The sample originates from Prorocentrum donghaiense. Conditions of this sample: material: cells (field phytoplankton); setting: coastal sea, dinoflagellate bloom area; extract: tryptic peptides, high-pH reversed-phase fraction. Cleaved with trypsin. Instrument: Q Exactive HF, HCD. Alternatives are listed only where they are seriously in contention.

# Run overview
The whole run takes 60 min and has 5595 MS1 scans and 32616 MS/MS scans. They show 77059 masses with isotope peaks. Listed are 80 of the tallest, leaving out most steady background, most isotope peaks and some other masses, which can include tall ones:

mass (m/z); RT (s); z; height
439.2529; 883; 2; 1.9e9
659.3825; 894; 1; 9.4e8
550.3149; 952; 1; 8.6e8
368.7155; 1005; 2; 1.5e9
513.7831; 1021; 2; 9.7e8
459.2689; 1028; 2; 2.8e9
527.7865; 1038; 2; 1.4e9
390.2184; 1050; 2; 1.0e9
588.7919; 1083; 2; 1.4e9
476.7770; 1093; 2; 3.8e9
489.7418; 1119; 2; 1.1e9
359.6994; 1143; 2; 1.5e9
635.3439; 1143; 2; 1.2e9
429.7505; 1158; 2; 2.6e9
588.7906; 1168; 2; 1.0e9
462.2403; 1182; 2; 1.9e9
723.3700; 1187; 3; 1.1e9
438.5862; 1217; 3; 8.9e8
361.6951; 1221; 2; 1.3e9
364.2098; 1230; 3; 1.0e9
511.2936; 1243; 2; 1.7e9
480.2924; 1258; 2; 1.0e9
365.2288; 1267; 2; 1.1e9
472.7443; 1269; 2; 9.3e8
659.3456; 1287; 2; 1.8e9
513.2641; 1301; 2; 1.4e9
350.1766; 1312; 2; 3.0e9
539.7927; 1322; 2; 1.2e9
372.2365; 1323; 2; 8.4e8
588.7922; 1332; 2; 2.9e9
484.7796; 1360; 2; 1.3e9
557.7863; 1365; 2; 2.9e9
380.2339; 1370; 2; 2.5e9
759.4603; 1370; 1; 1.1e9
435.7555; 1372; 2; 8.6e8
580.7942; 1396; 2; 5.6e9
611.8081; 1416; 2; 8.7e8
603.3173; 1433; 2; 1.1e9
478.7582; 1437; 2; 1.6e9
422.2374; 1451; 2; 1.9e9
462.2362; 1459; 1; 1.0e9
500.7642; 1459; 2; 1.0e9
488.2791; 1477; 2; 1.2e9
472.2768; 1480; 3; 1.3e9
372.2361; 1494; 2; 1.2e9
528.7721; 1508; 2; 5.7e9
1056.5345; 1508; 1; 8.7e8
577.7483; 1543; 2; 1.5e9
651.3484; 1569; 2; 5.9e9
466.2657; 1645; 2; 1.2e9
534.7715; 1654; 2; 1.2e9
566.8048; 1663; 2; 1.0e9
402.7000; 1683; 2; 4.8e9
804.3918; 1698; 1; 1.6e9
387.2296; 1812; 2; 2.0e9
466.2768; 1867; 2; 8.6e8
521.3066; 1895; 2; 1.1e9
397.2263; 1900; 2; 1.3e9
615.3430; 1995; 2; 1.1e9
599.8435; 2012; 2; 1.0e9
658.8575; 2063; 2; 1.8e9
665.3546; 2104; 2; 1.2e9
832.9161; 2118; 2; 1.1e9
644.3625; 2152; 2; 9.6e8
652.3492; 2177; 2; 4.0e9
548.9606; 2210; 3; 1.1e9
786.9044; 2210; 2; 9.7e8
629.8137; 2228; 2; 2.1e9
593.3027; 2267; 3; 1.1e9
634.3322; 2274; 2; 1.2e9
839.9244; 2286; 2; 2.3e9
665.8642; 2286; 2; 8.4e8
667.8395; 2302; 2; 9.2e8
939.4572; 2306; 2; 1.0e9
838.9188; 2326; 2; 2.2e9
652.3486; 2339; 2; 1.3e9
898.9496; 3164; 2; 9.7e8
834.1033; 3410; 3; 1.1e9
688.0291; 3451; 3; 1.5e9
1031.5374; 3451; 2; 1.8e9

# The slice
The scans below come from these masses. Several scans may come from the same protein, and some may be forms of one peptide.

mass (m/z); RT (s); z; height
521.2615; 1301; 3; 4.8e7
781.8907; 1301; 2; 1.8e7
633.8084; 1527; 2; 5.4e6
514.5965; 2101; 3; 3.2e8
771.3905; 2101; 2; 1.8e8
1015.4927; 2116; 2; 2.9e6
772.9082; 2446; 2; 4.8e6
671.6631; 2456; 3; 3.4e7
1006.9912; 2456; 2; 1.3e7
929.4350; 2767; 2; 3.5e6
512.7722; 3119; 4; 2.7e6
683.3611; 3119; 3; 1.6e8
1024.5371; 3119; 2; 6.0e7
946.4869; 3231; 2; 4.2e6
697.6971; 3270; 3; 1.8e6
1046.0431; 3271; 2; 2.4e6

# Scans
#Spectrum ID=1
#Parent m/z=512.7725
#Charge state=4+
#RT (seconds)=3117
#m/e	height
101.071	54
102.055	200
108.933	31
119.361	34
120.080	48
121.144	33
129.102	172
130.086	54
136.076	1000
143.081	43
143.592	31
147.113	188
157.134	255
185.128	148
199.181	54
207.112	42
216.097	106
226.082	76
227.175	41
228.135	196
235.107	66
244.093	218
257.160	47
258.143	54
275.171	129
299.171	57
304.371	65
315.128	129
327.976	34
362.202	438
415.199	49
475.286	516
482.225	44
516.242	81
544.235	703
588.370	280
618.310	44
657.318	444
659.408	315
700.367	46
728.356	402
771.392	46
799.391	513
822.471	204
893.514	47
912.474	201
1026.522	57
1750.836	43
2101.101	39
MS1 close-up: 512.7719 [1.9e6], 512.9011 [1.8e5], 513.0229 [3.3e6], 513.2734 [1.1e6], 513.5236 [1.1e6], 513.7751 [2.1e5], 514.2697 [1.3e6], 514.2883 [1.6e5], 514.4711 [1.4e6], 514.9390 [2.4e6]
Peak assignments: y1 +K at 147.113 | y2 +Q at 275.171 | y3 +S at 362.202 | y4 +L at 475.286 | y5 +I at 588.370 | y6 +A at 659.408 | y7 +Y at 822.471 | y8 +A at 893.514 | b3 +REE at 415.199 | b4 +E at 544.235 | b5 +L at 657.318 | b6 +A at 728.356 | b7 +A at 799.391 | b8 +L at 912.474 | b9 +N at 1026.522 | y1-18 at 129.102 | y1-17 at 130.086 | y2-18 at 257.160 | y2-17 at 258.143 | a4 at 516.242 | AA internal at 143.081 | LA-28 internal at 157.134 | LA internal at 185.128 | IL-28 internal at 199.181 | AY-28 internal at 207.112 | SQ internal at 216.097 | NE-18 internal at 226.082 | IL internal at 227.175 | LN internal at 228.135 | AY internal at 235.107 | NE internal at 244.093 | ALN internal at 299.171 | NEA internal at 315.128 | Imm-Q at 101.071 | Imm-E at 102.055 | Imm-Y at 136.076
Assignment: REEELAALNEAYAILSQK
Posterior probability: 99%

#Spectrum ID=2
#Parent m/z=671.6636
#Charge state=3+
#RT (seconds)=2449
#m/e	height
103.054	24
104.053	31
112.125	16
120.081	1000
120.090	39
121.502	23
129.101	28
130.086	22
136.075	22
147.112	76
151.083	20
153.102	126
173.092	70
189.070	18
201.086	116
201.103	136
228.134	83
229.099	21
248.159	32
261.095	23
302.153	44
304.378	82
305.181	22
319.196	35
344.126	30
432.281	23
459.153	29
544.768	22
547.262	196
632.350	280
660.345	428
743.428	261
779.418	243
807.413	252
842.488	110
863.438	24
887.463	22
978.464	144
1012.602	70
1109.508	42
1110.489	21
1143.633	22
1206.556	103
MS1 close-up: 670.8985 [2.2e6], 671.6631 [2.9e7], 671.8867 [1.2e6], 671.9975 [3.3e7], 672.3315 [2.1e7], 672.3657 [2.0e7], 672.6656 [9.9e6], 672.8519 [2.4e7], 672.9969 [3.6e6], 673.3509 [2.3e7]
Peak assignments: y1 +K at 147.112 | y2 +T at 248.159 | y3 +A at 319.196 | y4 +L at 432.281 | y8 at 863.438 | y9 +D at 978.464 | y10 +M at 1109.508 | y11 +P at 1206.556 | b5 at 547.262 | b6 +I at 660.345 | b7 +F at 807.413 | y1-18 at 129.101 | y1-17 at 130.086 | a6 at 632.350 | a7 at 779.418 | AT internal at 173.092 | PM-28 internal at 201.103 | PM internal at 229.099 | PMD internal at 344.126 | PMDD internal at 459.153 | Imm-M at 104.053 | Imm-F at 120.081
Assignment: RGEFGIFPMDDNTTLATK
Posterior probability: 99%

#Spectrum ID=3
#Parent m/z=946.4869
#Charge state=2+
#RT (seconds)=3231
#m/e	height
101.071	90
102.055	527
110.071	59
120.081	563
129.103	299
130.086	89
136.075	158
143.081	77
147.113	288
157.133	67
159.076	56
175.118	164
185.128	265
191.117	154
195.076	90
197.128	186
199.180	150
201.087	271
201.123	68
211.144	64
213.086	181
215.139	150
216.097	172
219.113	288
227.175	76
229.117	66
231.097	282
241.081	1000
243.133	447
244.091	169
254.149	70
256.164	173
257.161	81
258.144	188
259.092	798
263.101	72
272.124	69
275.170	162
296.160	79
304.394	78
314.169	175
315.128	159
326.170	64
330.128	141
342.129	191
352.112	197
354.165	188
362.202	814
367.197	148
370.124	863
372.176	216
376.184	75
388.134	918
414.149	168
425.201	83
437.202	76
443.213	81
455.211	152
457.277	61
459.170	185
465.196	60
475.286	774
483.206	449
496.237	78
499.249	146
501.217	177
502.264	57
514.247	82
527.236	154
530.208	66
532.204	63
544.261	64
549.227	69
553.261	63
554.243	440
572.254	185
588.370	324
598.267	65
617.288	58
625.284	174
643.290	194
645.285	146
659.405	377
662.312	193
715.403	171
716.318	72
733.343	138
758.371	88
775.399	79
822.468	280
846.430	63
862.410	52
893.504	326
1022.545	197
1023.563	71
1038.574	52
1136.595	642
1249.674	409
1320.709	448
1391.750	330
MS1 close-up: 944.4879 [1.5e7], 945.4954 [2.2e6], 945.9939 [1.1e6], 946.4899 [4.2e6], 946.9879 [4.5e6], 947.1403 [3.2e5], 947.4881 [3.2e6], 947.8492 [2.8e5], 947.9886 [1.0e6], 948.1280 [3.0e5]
Against scan 1, the neutral mass is about 156.10 Da lighter. Shared peaks include that scan's y1, y2, y3, y4, y5, y6, y7 and y8. Moved by the same mass: that scan's b3 to 259.092 (b2 here), b4 to 388.134 (b3 here), b5 to 501.217 (b4 here), b6 to 572.254 (b5 here), b7 to 643.290 (b6 here).
Peak assignments: y1 +K at 147.113 | y2 +Q at 275.170 | y3 +S at 362.202 | y4 +L at 475.286 | y5 +I at 588.370 | y6 +A at 659.405 | y7 +Y at 822.468 | y8 +A at 893.504 | y9 +E at 1022.545 | y10 +N at 1136.595 | y11 +L at 1249.674 | y12 +A at 1320.709 | y13 +A at 1391.750 | b2 +EE at 259.092 | b3 +E at 388.134 | b4 +L at 501.217 | b5 +A at 572.254 | b6 +A at 643.290 | y1-18 at 129.103 | y1-17 at 130.086 | y2-18 at 257.161 | y2-17 at 258.144 | y4-18 at 457.277 | b2-18 at 241.081 | b3-18 at 370.124 | b4-18 at 483.206 | b5-18 at 554.243 | b6-18 at 625.284 | a1 at 102.055 | a2 at 231.097 | a5 at 544.261 | AA internal at 143.081 | LA-28 internal at 157.133 | LA internal at 185.128 | IL-28 internal at 199.180 | EA internal at 201.087 | LS internal at 201.123 | EL-28 internal at 215.139 | SQ internal at 216.097 | IL internal at 227.175 | EL internal at 243.133 | NE internal at 244.091 | LAA internal at 256.164 | ELA-18 internal at 296.160 | ELA internal at 314.169 | NEA internal at 315.128 | EEL-18 internal at 354.165 | EEL internal at 372.176 | EELA internal at 443.213 | Imm-Q at 101.071 | Imm-Y at 136.075
Assignment: EEELAALNEAYAILSQK
Posterior probability: 99%

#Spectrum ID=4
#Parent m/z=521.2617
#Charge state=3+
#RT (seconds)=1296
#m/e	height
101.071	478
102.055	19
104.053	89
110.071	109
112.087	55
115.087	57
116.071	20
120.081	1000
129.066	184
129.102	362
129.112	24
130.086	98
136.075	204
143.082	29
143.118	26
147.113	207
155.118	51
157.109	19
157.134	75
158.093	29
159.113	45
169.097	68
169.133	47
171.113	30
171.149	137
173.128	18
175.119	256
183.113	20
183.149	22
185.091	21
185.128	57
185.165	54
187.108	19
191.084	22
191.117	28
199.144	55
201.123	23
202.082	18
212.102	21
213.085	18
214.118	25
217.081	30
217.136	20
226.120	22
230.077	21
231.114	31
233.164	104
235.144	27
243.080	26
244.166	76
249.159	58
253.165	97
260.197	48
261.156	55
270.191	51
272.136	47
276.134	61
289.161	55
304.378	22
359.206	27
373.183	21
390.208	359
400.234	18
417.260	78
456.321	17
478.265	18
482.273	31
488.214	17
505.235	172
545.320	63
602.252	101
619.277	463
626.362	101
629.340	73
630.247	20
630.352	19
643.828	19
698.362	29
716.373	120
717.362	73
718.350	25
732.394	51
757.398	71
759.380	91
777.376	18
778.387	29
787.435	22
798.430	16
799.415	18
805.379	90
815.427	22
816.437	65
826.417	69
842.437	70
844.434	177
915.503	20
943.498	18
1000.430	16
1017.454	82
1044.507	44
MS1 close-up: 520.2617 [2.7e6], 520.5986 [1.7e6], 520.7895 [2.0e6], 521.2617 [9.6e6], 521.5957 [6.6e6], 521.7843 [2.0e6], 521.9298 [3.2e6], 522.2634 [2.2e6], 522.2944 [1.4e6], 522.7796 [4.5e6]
Peak assignments: y1 +R at 175.119 | y2 +N at 289.161 | y3 +T at 390.208 | y4 +D at 505.235 | y5 +N at 619.277 | y6 +V at 718.350 | y7 +S at 805.379 | y9 +PD at 1017.454 | y11(2+) +LR at 643.828 | y12(2+) +F at 717.362 | b2 +GA at 129.066 | b3 +F at 276.134 | b5 +LR at 545.320 | b7 +PD at 757.398 | b8 +S at 844.434 | b9 +V at 943.498 | y1-18 at 157.109 | y1-17 at 158.093 | y2-17 at 272.136 | y3-17 at 373.183 | y4-17 at 488.214 | y5-17 at 602.252 | y9-17 at 1000.430 | b8-18 at 826.417 | a2 at 101.071 | a8 at 816.437 | a9 at 915.503 | SV-28 internal at 159.113 | SV-18 internal at 169.097 | PD-28 internal at 185.091 | SV internal at 187.108 | ND-28 internal at 202.082 | PD internal at 213.085 | VN internal at 214.118 | DT internal at 217.081 | ND internal at 230.077 | LR internal at 270.191 | FLR internal at 417.260 | LRPD internal at 482.273 | Imm-R-17 at 112.087 | Imm-F at 120.081 | Imm-R at 129.112
Assignment: GAFLRPDSVNDTNR
Posterior probability: 99%

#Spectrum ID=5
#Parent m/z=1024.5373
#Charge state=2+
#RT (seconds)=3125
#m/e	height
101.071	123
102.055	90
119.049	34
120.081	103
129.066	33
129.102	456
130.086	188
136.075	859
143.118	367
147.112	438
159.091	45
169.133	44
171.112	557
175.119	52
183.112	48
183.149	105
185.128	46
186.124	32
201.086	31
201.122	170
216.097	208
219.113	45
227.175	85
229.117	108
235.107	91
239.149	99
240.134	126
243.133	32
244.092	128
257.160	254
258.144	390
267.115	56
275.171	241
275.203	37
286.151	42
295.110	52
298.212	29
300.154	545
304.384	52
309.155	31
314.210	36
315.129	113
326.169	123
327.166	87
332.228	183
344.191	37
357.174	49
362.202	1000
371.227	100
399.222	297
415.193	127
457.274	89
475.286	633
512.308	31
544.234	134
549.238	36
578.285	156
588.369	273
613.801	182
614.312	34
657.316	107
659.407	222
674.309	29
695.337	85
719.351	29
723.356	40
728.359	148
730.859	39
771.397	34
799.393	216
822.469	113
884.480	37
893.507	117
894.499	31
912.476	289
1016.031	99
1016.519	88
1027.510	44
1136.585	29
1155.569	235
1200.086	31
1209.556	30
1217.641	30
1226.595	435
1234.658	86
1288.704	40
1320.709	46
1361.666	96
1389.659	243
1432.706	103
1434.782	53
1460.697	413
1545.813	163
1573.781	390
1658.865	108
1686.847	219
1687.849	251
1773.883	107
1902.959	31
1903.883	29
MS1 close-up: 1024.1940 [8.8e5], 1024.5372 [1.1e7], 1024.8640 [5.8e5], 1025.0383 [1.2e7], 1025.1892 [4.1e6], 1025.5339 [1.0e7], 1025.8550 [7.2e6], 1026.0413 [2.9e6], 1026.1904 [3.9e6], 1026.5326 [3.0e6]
Same neutral mass as scan 1, at another charge and at about the same time. Shared peaks include scan 1's y1, y2, y3, y4, y5, y6, y7 and y8.
Peak assignments: y1 +K at 147.112 | y2 +Q at 275.171 | y3 +S at 362.202 | y4 +L at 475.286 | y5 +I at 588.369 | y6 +A at 659.407 | y7 +Y at 822.469 | y8 +A at 893.507 | y10 +NE at 1136.585 | y12 +AL at 1320.709 | b2 +RE at 286.151 | b3 +E at 415.193 | b4 +E at 544.234 | b5 +L at 657.316 | b6 +A at 728.359 | b7 +A at 799.393 | b8 +L at 912.476 | b10 +NE at 1155.569 | b10(2+) at 578.285 | b11 +A at 1226.595 | b11(2+) at 613.801 | b12 +Y at 1389.659 | b12(2+) at 695.337 | b13 +A at 1460.697 | b13(2+) at 730.859 | b14 +I at 1573.781 | b16 +LS at 1773.883 | y1-18 at 129.102 | y1-17 at 130.086 | y2-18 at 257.160 | y2-17 at 258.144 | y3-18 at 344.191 | y4-18 at 457.274 | a7 at 771.397 | a8 at 884.480 | a12 at 1361.666 | a13 at 1432.706 | LS-18 internal at 183.112 | LA internal at 185.128 | EA internal at 201.086 | LS internal at 201.122 | SQ internal at 216.097 | IL internal at 227.175 | AY internal at 235.107 | EL internal at 243.133 | NE internal at 244.092 | AIL internal at 298.212 | NEA internal at 315.129 | LNE internal at 357.174 | Imm-Q at 101.071 | Imm-E at 102.055 | Imm-Y at 136.075
Assignment: REEELAALNEAYAILSQK
Posterior probability: 99%

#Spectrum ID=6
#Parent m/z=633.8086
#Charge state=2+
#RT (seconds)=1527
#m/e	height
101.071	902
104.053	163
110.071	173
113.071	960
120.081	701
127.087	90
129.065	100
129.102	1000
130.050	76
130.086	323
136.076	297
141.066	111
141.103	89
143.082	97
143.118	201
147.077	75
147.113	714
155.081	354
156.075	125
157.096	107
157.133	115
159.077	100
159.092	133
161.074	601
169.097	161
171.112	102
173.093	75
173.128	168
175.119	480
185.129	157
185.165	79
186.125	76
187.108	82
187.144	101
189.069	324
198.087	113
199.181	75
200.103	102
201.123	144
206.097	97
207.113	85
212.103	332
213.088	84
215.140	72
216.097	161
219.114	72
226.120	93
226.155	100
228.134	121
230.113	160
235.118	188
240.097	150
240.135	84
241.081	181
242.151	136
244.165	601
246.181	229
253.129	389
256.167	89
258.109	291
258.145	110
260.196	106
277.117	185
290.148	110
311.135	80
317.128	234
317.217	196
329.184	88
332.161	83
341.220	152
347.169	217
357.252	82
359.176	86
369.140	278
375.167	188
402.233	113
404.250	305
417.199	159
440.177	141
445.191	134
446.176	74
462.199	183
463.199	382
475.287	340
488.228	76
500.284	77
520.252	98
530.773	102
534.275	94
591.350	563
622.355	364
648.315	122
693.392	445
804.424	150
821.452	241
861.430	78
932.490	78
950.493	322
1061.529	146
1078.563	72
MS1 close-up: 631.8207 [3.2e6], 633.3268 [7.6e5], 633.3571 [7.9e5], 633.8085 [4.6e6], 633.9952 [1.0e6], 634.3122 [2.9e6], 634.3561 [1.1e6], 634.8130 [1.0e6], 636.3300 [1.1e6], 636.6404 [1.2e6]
Peak assignments: no ion series assigned
Assignment: unassigned

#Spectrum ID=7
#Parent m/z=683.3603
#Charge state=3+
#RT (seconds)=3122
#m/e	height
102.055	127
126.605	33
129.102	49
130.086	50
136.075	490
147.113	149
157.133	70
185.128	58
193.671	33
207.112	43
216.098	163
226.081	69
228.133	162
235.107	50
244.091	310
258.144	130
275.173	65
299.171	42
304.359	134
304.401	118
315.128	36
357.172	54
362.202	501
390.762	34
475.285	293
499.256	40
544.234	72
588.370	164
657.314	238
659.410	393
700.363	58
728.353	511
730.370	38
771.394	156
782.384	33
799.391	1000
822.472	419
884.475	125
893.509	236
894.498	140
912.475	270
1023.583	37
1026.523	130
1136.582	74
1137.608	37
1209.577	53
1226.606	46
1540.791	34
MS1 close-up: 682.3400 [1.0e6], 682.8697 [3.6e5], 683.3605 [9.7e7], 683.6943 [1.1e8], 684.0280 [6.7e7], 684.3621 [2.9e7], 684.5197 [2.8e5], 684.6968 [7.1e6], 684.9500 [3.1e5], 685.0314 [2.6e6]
Same neutral mass as scan 5, at another charge and at about the same time. Shared peaks include that scan's y2, y3, y4, y5, y6, y7, y8 and y10.
Peak assignments: y1 +K at 147.113 | y2 +Q at 275.173 | y3 +S at 362.202 | y4 +L at 475.285 | y5 +I at 588.370 | y6 +A at 659.410 | y7 +Y at 822.472 | y8 +A at 893.509 | y10 +NE at 1136.582 | b4 at 544.234 | b5 +L at 657.314 | b6 +A at 728.353 | b7 +A at 799.391 | b8 +L at 912.475 | b9 +N at 1026.523 | b11 +EA at 1226.606 | y1-18 at 129.102 | y1-17 at 130.086 | y2-17 at 258.144 | b11-17 at 1209.577 | a6 at 700.363 | a7 at 771.394 | a8 at 884.475 | LA-28 internal at 157.133 | LA internal at 185.128 | AY-28 internal at 207.112 | SQ internal at 216.098 | NE-18 internal at 226.081 | LN internal at 228.133 | AY internal at 235.107 | NE internal at 244.091 | ALN internal at 299.171 | NEA internal at 315.128 | Imm-E at 102.055 | Imm-Y at 136.075
Assignment: REEELAALNEAYAILSQK
Posterior probability: 99%

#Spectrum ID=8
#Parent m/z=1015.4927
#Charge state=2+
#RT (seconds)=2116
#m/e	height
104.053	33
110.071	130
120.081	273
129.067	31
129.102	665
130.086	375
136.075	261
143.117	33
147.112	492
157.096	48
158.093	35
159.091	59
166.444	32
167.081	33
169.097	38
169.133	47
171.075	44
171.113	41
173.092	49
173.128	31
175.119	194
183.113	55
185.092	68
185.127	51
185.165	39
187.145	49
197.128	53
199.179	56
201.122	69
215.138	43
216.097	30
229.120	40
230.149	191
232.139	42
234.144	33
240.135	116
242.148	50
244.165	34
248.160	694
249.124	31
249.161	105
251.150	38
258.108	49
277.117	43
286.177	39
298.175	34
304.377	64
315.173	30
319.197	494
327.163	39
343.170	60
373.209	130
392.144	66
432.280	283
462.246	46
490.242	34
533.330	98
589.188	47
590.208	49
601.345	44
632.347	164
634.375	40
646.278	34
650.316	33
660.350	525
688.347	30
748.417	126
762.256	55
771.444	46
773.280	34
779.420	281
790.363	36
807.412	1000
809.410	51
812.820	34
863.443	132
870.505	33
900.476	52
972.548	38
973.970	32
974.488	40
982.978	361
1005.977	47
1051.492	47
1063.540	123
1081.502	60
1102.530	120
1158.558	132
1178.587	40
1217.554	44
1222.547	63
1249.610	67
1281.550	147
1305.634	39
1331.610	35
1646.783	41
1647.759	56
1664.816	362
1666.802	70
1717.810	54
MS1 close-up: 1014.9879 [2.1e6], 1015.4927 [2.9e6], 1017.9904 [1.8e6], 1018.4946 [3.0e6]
Peak assignments: y1 +K at 147.112 | y2 +T at 248.160 | y3 +A at 319.197 | y4 +L at 432.280 | y5 +T at 533.330 | y6 +T at 634.375 | y7 +N at 748.417 | y8 +D at 863.443 | y11 +PM[+15.9949]D at 1222.547 | b3 +RGE at 343.170 | b4 +F at 490.242 | b6 +GI at 660.350 | b7 +F at 807.412 | b9 +PM[+15.9949] at 1051.492 | b11 +DD at 1281.550 | y1-18 at 129.102 | y1-17 at 130.086 | y2-18 at 230.149 | y11-64 at 1158.558 | y12-64 at 1305.634 | b10-64 at 1102.530 | b11-64 at 1217.554 | b15-64 at 1646.783 | b16-64 at 1717.810 | a3 at 315.173 | a4 at 462.246 | a6 at 632.347 | a7 at 779.420 | prec-18(2+) at 1005.977 | GI-28 internal at 143.117 | GI internal at 171.113 | AT internal at 173.092 | LA internal at 185.127 | TL-28 internal at 187.145 | TL-18 internal at 197.128 | TL internal at 215.138 | NT internal at 216.097 | EF-28 internal at 249.124 | EF internal at 277.117 | TLA internal at 286.177 | PM[+15.9949]DDN internal at 589.188 | Imm-M at 104.053 | Imm-F at 120.081
Assignment: RGEFGIFPM[+15.9949]DDNTTLATK at M+1
Posterior probability: 95%

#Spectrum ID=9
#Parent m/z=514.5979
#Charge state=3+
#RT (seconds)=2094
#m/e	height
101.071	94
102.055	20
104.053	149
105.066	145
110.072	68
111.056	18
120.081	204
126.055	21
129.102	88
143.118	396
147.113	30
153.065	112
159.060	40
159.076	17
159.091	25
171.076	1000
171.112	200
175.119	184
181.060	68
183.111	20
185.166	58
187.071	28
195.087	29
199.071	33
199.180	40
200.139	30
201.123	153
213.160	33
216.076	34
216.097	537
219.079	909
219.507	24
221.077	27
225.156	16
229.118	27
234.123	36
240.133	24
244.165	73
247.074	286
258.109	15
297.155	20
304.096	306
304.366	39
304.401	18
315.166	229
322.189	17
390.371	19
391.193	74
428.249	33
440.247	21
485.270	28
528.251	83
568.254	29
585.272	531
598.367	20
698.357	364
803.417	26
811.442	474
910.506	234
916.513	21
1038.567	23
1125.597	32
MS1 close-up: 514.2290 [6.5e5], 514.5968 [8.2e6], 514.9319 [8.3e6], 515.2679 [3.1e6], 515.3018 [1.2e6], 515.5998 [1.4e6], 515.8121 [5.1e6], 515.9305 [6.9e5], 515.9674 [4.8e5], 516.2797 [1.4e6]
Peak assignments: y1 +R at 175.119 | y3 +SE at 391.193 | y4 +H at 528.251 | y5 +G at 585.272 | y6 +I at 698.357 | y7 +L at 811.442 | y8 +V at 910.506 | y9 +Q at 1038.567 | y10 +S at 1125.597 | b2 +DM at 247.074 | b3 +G at 304.096 | a2 at 219.079 | GI-28 internal at 143.118 | GI internal at 171.112 | IS-18 internal at 183.111 | VL-28 internal at 185.166 | GH internal at 195.087 | IS internal at 201.123 | VL internal at 213.160 | SQ internal at 216.097 | SQV-18 internal at 297.155 | SQV internal at 315.166 | ISQV internal at 428.249 | Imm-Q at 101.071 | Imm-E at 102.055 | Imm-M at 104.053 | Imm-H at 110.072
Assignment: DMGISQVLIGHSER
Posterior probability: 99%

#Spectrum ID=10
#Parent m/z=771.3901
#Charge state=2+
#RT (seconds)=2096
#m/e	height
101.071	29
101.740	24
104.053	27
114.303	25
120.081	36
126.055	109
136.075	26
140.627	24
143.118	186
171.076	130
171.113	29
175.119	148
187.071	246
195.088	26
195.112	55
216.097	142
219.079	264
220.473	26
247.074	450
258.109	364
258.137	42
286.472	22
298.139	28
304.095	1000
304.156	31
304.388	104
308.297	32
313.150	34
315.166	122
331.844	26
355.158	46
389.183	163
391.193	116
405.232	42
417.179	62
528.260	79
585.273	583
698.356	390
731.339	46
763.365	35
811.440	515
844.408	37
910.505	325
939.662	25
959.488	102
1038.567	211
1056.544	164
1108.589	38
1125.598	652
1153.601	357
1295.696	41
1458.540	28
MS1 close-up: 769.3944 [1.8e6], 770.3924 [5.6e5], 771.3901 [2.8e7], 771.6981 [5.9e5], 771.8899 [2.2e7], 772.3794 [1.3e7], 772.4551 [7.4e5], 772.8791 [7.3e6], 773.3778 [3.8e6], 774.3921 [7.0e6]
Same neutral mass as scan 9, at another charge and at about the same time. The peaks in common include scan 9's y1, y3, y5, y6, y7, y8, y9 and y10.
Peak assignments: y1 +R at 175.119 | y3 +SE at 391.193 | y5 +GH at 585.273 | y6 +I at 698.356 | y7 +L at 811.440 | y8 +V at 910.505 | y9 +Q at 1038.567 | y10 +S at 1125.598 | y12 +GI at 1295.696 | b2 +DM at 247.074 | b3 +G at 304.095 | b4 +I at 417.179 | b7 +SQV at 731.339 | a2 at 219.079 | a4 at 389.183 | GI-28 internal at 143.118 | GI internal at 171.113 | GH internal at 195.088 | SQ internal at 216.097 | SQV internal at 315.166 | Imm-Q at 101.071 | Imm-M at 104.053
Assignment: DMGISQVLIGHSER
Posterior probability: 99%

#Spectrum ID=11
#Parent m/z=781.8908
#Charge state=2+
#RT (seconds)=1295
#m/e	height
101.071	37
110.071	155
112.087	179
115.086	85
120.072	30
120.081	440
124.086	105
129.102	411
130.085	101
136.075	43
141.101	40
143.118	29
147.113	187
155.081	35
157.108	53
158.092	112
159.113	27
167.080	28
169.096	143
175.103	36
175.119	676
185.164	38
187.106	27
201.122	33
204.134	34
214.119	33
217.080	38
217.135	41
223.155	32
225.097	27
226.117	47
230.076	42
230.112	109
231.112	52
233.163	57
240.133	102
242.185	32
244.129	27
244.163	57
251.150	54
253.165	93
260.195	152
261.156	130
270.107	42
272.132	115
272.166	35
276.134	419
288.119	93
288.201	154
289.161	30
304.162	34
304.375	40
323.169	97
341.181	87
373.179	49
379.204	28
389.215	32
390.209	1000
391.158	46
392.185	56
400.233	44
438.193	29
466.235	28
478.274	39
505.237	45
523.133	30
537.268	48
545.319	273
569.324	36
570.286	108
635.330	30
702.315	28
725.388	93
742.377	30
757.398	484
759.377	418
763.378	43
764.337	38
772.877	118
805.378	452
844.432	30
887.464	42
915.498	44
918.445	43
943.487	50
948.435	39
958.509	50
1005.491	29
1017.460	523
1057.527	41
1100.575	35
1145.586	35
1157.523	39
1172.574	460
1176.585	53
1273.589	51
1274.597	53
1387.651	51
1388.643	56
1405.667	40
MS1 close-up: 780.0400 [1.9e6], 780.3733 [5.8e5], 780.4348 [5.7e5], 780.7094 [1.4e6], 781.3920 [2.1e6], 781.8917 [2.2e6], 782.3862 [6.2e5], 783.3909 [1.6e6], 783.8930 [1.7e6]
Peak assignments: y1 +R at 175.119 | y2 +N at 289.161 | y3 +T at 390.209 | y4 +D at 505.237 | y7 +SVN at 805.378 | y9 +PD at 1017.460 | b3 +GAF at 276.134 | b4 +L at 389.215 | b5 +R at 545.319 | b7 +PD at 757.398 | b7(2+) at 379.204 | b8 +S at 844.432 | b9 +V at 943.487 | b10 +N at 1057.527 | b11 +D at 1172.574 | b13 +TN at 1387.651 | y1-18 at 157.108 | y1-17 at 158.092 | y2-17 at 272.132 | y3-17 at 373.179 | a2 at 101.071 | a9 at 915.498 | prec-17(2+) at 772.877 | SV-28 internal at 159.113 | SV-18 internal at 169.096 | SV internal at 187.106 | VN internal at 214.119 | DT internal at 217.080 | ND internal at 230.076 | Imm-R-17 at 112.087 | Imm-F at 120.081 | b13 isotope at 1388.643
Assignment: GAFLRPDSVNDTNR at M+1
Posterior probability: 99%

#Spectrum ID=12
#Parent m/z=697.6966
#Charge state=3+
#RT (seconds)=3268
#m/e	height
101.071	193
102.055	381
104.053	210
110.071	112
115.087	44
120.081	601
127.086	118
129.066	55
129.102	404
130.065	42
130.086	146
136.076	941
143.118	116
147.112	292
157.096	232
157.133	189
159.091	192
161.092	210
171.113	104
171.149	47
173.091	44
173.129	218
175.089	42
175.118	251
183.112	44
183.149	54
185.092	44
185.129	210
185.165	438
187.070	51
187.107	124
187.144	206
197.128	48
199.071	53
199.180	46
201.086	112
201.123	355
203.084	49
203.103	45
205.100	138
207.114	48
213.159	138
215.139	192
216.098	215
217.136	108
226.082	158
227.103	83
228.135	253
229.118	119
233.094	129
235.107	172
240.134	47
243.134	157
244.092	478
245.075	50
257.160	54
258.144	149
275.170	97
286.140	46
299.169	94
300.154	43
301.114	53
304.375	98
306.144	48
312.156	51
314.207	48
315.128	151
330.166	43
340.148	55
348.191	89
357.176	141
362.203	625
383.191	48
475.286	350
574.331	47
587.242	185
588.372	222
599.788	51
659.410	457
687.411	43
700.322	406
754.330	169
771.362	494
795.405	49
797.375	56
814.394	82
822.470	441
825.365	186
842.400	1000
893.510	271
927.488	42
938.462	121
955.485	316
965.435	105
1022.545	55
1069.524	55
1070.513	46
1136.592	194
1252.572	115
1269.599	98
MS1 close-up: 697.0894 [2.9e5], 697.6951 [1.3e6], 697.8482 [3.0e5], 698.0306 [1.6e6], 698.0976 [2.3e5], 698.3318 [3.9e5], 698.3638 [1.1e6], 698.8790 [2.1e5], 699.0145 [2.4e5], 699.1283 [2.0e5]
Compared with scan 1, the neutral mass is about 43.01 Da heavier. The peaks in common include that scan's y1, y2, y3, y4, y5, y6, y7 and y8. Shifted by that mass: that scan's b4 to 587.242, b5 to 700.322, b6 to 771.362, b7 to 842.400, b8 to 955.485.
Peak assignments: y1 +K at 147.112 | y2 +Q at 275.170 | y3 +S at 362.203 | y4 +L at 475.286 | y5 +I at 588.372 | y6 +A at 659.410 | y7 +Y at 822.470 | y8 +A at 893.510 | y9 +E at 1022.545 | y10 +N at 1136.592 | b4 at 587.242 | b5 +L at 700.322 | b6 +A at 771.362 | b7 +A at 842.400 | b8 +L at 955.485 | b9 +N at 1069.524 | b10(2+) +E at 599.788 | b11 +A at 1269.599 | y1-18 at 129.102 | y1-17 at 130.086 | y2-18 at 257.160 | y2-17 at 258.144 | y3-17(2+) at 173.091 | b6-17 at 754.330 | b7-17 at 825.365 | b8-17 at 938.462 | b11-17 at 1252.572 | a8 at 927.488 | LA-28 internal at 157.133 | LS-28 internal at 173.129 | LS-18 internal at 183.112 | LA internal at 185.129 | EA internal at 201.086 | LS internal at 201.123 | AY-28 internal at 207.114 | EL-28 internal at 215.139 | SQ internal at 216.098 | NE-18 internal at 226.082 | LN internal at 228.135 | AY internal at 235.107 | EL internal at 243.134 | NE internal at 244.092 | ALN internal at 299.169 | AYA internal at 306.144 | ILS internal at 314.207 | NEA internal at 315.128 | YAI internal at 348.191 | LNE internal at 357.176 | Imm-Q at 101.071 | Imm-E at 102.055 | Imm-Y at 136.076
Assignment: [+43.0058]-REEELAALNEAYAILSQK
Posterior probability: 65%

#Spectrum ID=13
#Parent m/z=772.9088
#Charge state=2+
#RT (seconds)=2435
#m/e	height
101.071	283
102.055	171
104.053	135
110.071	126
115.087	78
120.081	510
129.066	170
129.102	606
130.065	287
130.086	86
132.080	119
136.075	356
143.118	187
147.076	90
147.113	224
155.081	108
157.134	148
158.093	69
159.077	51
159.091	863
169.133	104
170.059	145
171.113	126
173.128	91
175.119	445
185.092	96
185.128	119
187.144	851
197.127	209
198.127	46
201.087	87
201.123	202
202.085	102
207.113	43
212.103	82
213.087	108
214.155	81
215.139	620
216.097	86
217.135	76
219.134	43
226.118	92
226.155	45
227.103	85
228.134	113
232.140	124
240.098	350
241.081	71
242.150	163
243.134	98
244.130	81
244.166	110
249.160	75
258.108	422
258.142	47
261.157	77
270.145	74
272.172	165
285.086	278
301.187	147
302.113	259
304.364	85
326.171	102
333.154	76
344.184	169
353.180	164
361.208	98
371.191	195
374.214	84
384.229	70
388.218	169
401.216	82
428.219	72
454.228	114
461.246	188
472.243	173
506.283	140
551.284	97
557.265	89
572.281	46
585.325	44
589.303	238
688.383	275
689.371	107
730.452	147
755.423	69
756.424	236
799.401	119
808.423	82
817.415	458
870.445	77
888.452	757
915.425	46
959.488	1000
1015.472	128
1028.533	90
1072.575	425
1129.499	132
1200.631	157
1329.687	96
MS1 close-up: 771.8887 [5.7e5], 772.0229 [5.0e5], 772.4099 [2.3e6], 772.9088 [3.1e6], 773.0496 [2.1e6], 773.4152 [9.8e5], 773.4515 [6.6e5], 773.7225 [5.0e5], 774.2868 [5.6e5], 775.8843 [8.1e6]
Peak assignments: y1 +R at 175.119 | y4 +GAA at 374.214 | y5 +S at 461.246 | y6 +Q at 589.303 | y8 +EV at 817.415 | y9 +A at 888.452 | y10 +A at 959.488 | y11 +L at 1072.575 | y12 +Q at 1200.631 | b2 +TL at 215.139 | b3 +E at 344.184 | b4 +Q at 472.243 | b5 +L at 585.325 | y1-17 at 158.093 | y6-17 at 572.281 | y8-18 at 799.401 | y9-18 at 870.445 | b2-18 at 197.127 | b3-18 at 326.171 | b4-18 at 454.228 | a2 at 187.144 | SGA internal at 216.097 | LEQ-18 internal at 353.180 | LEQ internal at 371.191 | Imm-Q at 101.071 | Imm-E at 102.055
Assignment: TLEQLAAEVQSGAAR at M+1
Posterior probability: 99%

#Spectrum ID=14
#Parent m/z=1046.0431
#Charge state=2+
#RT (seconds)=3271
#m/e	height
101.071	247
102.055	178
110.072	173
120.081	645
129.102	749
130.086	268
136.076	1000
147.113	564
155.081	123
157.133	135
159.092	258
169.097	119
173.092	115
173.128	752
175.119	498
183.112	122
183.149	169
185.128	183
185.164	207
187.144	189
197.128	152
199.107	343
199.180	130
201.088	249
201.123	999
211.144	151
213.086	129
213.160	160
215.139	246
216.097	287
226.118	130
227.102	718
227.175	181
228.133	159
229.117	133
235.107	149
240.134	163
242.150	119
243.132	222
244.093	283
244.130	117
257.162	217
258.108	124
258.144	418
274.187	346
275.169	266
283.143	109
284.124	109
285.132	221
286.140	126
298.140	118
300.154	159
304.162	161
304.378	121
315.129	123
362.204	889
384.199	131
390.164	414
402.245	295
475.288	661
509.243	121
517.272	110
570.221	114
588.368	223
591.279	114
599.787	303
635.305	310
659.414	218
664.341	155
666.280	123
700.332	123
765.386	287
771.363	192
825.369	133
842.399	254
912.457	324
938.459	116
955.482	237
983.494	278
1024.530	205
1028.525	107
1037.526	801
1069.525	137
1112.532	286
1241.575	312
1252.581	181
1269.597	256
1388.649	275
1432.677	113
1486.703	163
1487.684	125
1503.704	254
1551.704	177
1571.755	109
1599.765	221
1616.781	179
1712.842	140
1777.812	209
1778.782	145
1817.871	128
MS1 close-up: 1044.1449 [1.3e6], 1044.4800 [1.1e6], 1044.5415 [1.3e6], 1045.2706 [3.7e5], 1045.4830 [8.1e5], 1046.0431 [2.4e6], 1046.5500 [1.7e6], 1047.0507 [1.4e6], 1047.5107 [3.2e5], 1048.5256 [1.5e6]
Peak assignments: no ion series assigned
Assignment: no peptide assigned

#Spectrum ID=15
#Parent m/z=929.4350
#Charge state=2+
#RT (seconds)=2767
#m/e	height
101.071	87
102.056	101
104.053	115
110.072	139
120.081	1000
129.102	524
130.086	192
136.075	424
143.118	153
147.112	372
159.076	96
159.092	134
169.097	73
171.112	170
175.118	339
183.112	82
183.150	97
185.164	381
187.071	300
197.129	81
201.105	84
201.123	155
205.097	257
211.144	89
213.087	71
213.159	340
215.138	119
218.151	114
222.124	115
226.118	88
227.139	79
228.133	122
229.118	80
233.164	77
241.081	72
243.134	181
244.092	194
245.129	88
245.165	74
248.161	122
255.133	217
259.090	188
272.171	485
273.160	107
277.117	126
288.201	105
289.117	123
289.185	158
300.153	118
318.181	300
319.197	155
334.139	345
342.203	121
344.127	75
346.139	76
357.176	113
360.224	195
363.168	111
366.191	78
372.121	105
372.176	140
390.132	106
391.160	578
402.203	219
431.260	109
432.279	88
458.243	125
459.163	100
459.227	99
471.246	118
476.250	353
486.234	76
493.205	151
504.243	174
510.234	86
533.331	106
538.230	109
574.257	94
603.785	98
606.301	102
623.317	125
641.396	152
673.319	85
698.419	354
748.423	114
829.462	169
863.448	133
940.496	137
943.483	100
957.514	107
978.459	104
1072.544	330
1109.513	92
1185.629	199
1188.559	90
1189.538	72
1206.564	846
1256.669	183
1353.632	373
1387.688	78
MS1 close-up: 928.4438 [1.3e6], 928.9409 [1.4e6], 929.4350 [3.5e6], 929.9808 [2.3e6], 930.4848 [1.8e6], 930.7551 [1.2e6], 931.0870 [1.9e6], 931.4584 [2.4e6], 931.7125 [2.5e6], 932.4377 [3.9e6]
Peak assignments: y1 +K at 147.112 | y2 +T at 248.161 | y3 +A at 319.197 | y4 +L at 432.279 | y5 +T at 533.331 | y7 +NT at 748.423 | y8 +D at 863.448 | y10 +MD at 1109.513 | y11 +P at 1206.564 | y11(2+) at 603.785 | y12 +F at 1353.632 | b2 +GE at 187.071 | b3 +F at 334.139 | b4 +G at 391.160 | b5 +I at 504.243 | y1-18 at 129.102 | y1-17 at 130.086 | y11-18 at 1188.559 | y11-17 at 1189.538 | b5-18 at 486.234 | a2 at 159.076 | a4 at 363.168 | a5 at 476.250 | FGI internal at 318.181 | PMD internal at 344.127 | Imm-E at 102.056 | Imm-M at 104.053 | Imm-F at 120.081
Assignment: GEFGIFPMDDNTTLATK at M+1
Posterior probability: 90%

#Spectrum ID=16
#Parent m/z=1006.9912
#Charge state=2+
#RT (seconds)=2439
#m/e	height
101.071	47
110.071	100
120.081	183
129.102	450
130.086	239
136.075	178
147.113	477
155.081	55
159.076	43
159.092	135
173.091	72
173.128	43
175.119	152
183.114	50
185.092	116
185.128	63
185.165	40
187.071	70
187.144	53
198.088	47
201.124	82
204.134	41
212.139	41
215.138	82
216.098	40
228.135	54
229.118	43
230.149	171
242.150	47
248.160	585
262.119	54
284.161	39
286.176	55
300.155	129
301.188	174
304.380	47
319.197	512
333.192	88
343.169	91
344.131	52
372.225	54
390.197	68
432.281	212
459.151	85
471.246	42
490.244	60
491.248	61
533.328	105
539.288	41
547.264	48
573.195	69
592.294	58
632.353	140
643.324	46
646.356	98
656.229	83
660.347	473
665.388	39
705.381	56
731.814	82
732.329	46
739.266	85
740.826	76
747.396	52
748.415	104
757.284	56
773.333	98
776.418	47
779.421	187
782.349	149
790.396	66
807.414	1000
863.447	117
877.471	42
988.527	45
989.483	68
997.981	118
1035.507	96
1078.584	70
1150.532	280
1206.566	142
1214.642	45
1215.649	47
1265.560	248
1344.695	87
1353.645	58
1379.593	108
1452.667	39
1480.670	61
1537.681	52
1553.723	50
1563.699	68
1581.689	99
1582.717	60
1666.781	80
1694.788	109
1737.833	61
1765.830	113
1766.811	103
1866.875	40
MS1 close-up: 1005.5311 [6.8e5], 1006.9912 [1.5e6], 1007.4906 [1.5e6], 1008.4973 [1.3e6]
Same neutral mass as scan 2, at another charge and at about the same time. Recurring here: that scan's b6, b7, y1, y2, y3, y4, y8 and y11.
Peak assignments: y1 +K at 147.113 | y2 +T at 248.160 | y3 +A at 319.197 | y4 +L at 432.281 | y5 +T at 533.328 | y7 +NT at 748.415 | y8 +D at 863.447 | y11 +PMD at 1206.566 | y12 +F at 1353.645 | b3 +RGE at 343.169 | b4 +F at 490.244 | b5 +G at 547.264 | b6 +I at 660.347 | b7 +F at 807.414 | b9 +PM at 1035.507 | b10 +D at 1150.532 | b11 +D at 1265.560 | b12 +N at 1379.593 | b13 +T at 1480.670 | b13(2+) at 740.826 | b14 +T at 1581.689 | b15 +L at 1694.788 | b16 +A at 1765.830 | b17 +T at 1866.875 | y1-18 at 129.102 | y1-17 at 130.086 | y2-18 at 230.149 | y3-18 at 301.188 | b6-17 at 643.324 | b7-17 at 790.396 | b13-18(2+) at 731.814 | b14-18 at 1563.699 | b14-18(2+) at 782.349 | a6 at 632.353 | a7 at 779.421 | a15 at 1666.781 | a16 at 1737.833 | prec-18(2+) at 997.981 | AT-18 internal at 155.081 | GE-28 internal at 159.076 | AT internal at 173.091 | LA internal at 185.128 | GE internal at 187.071 | TL-28 internal at 187.144 | NT-18 internal at 198.088 | TL internal at 215.138 | NT internal at 216.098 | TLA internal at 286.176 | PMDD internal at 459.151 | PMDDN internal at 573.195 | Imm-F at 120.081
Assignment: RGEFGIFPMDDNTTLATK
Posterior probability: 99%

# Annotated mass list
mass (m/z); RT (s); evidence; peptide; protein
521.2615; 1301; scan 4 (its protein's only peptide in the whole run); GAFLRPDSVNDTNR; N-acetyl-gamma-glutamyl-phosphate reductase dimerisation domain-containing protein (A0ABN9RNN5) (rests on one peptide)
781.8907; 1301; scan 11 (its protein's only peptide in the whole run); GAFLRPDSVNDTNR at M+1; N-acetyl-gamma-glutamyl-phosphate reductase dimerisation domain-containing protein (A0ABN9RNN5) (rests on one peptide)
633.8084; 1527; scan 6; unknown; -
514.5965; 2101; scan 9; DMGISQVLIGHSER; Triosephosphate isomerase (A0ABN9Q7H6)
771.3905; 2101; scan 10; DMGISQVLIGHSER; Triosephosphate isomerase (A0ABN9Q7H6)
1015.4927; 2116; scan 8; RGEFGIFPM[+15.9949]DDNTTLATK at M+1; Triosephosphate isomerase (A0ABN9Q7H6)
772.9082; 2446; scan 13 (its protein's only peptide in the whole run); TLEQLAAEVQSGAAR at M+1; Protein kinase domain-containing protein (A0ABN9U1F8) (rests on one peptide)
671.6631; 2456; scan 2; RGEFGIFPMDDNTTLATK; Triosephosphate isomerase (A0ABN9Q7H6)
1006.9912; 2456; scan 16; RGEFGIFPMDDNTTLATK; Triosephosphate isomerase (A0ABN9Q7H6)
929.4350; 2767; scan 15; GEFGIFPMDDNTTLATK at M+1; Triosephosphate isomerase (A0ABN9Q7H6)
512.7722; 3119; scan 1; REEELAALNEAYAILSQK; Uncharacterized protein (A0ABN9QC43)
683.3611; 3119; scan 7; REEELAALNEAYAILSQK; Uncharacterized protein (A0ABN9QC43)
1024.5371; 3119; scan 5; REEELAALNEAYAILSQK; Uncharacterized protein (A0ABN9QC43)
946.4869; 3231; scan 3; EEELAALNEAYAILSQK; Uncharacterized protein (A0ABN9QC43)
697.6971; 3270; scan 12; [+43.0058]-REEELAALNEAYAILSQK (uncertain); Uncharacterized protein (A0ABN9QC43), if the peptide is right
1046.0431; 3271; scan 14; unknown; -

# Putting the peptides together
- Scans 1, 3, 5 and 7: 2 peptides of Uncharacterized protein (PCOR1329_LOCUS10632, A0ABN9QC43, Prorocentrum cordatum). These scans cover residues 150-167 of its 170 residues. Scan 12 may belong here too.
- Scans 2, 8, 9, 10, 15 and 16: 3 peptides of Triosephosphate isomerase (PCOR1329_LOCUS8507, A0ABN9Q7H6, Prorocentrum cordatum). These scans cover residues 519-550 of its 695 residues.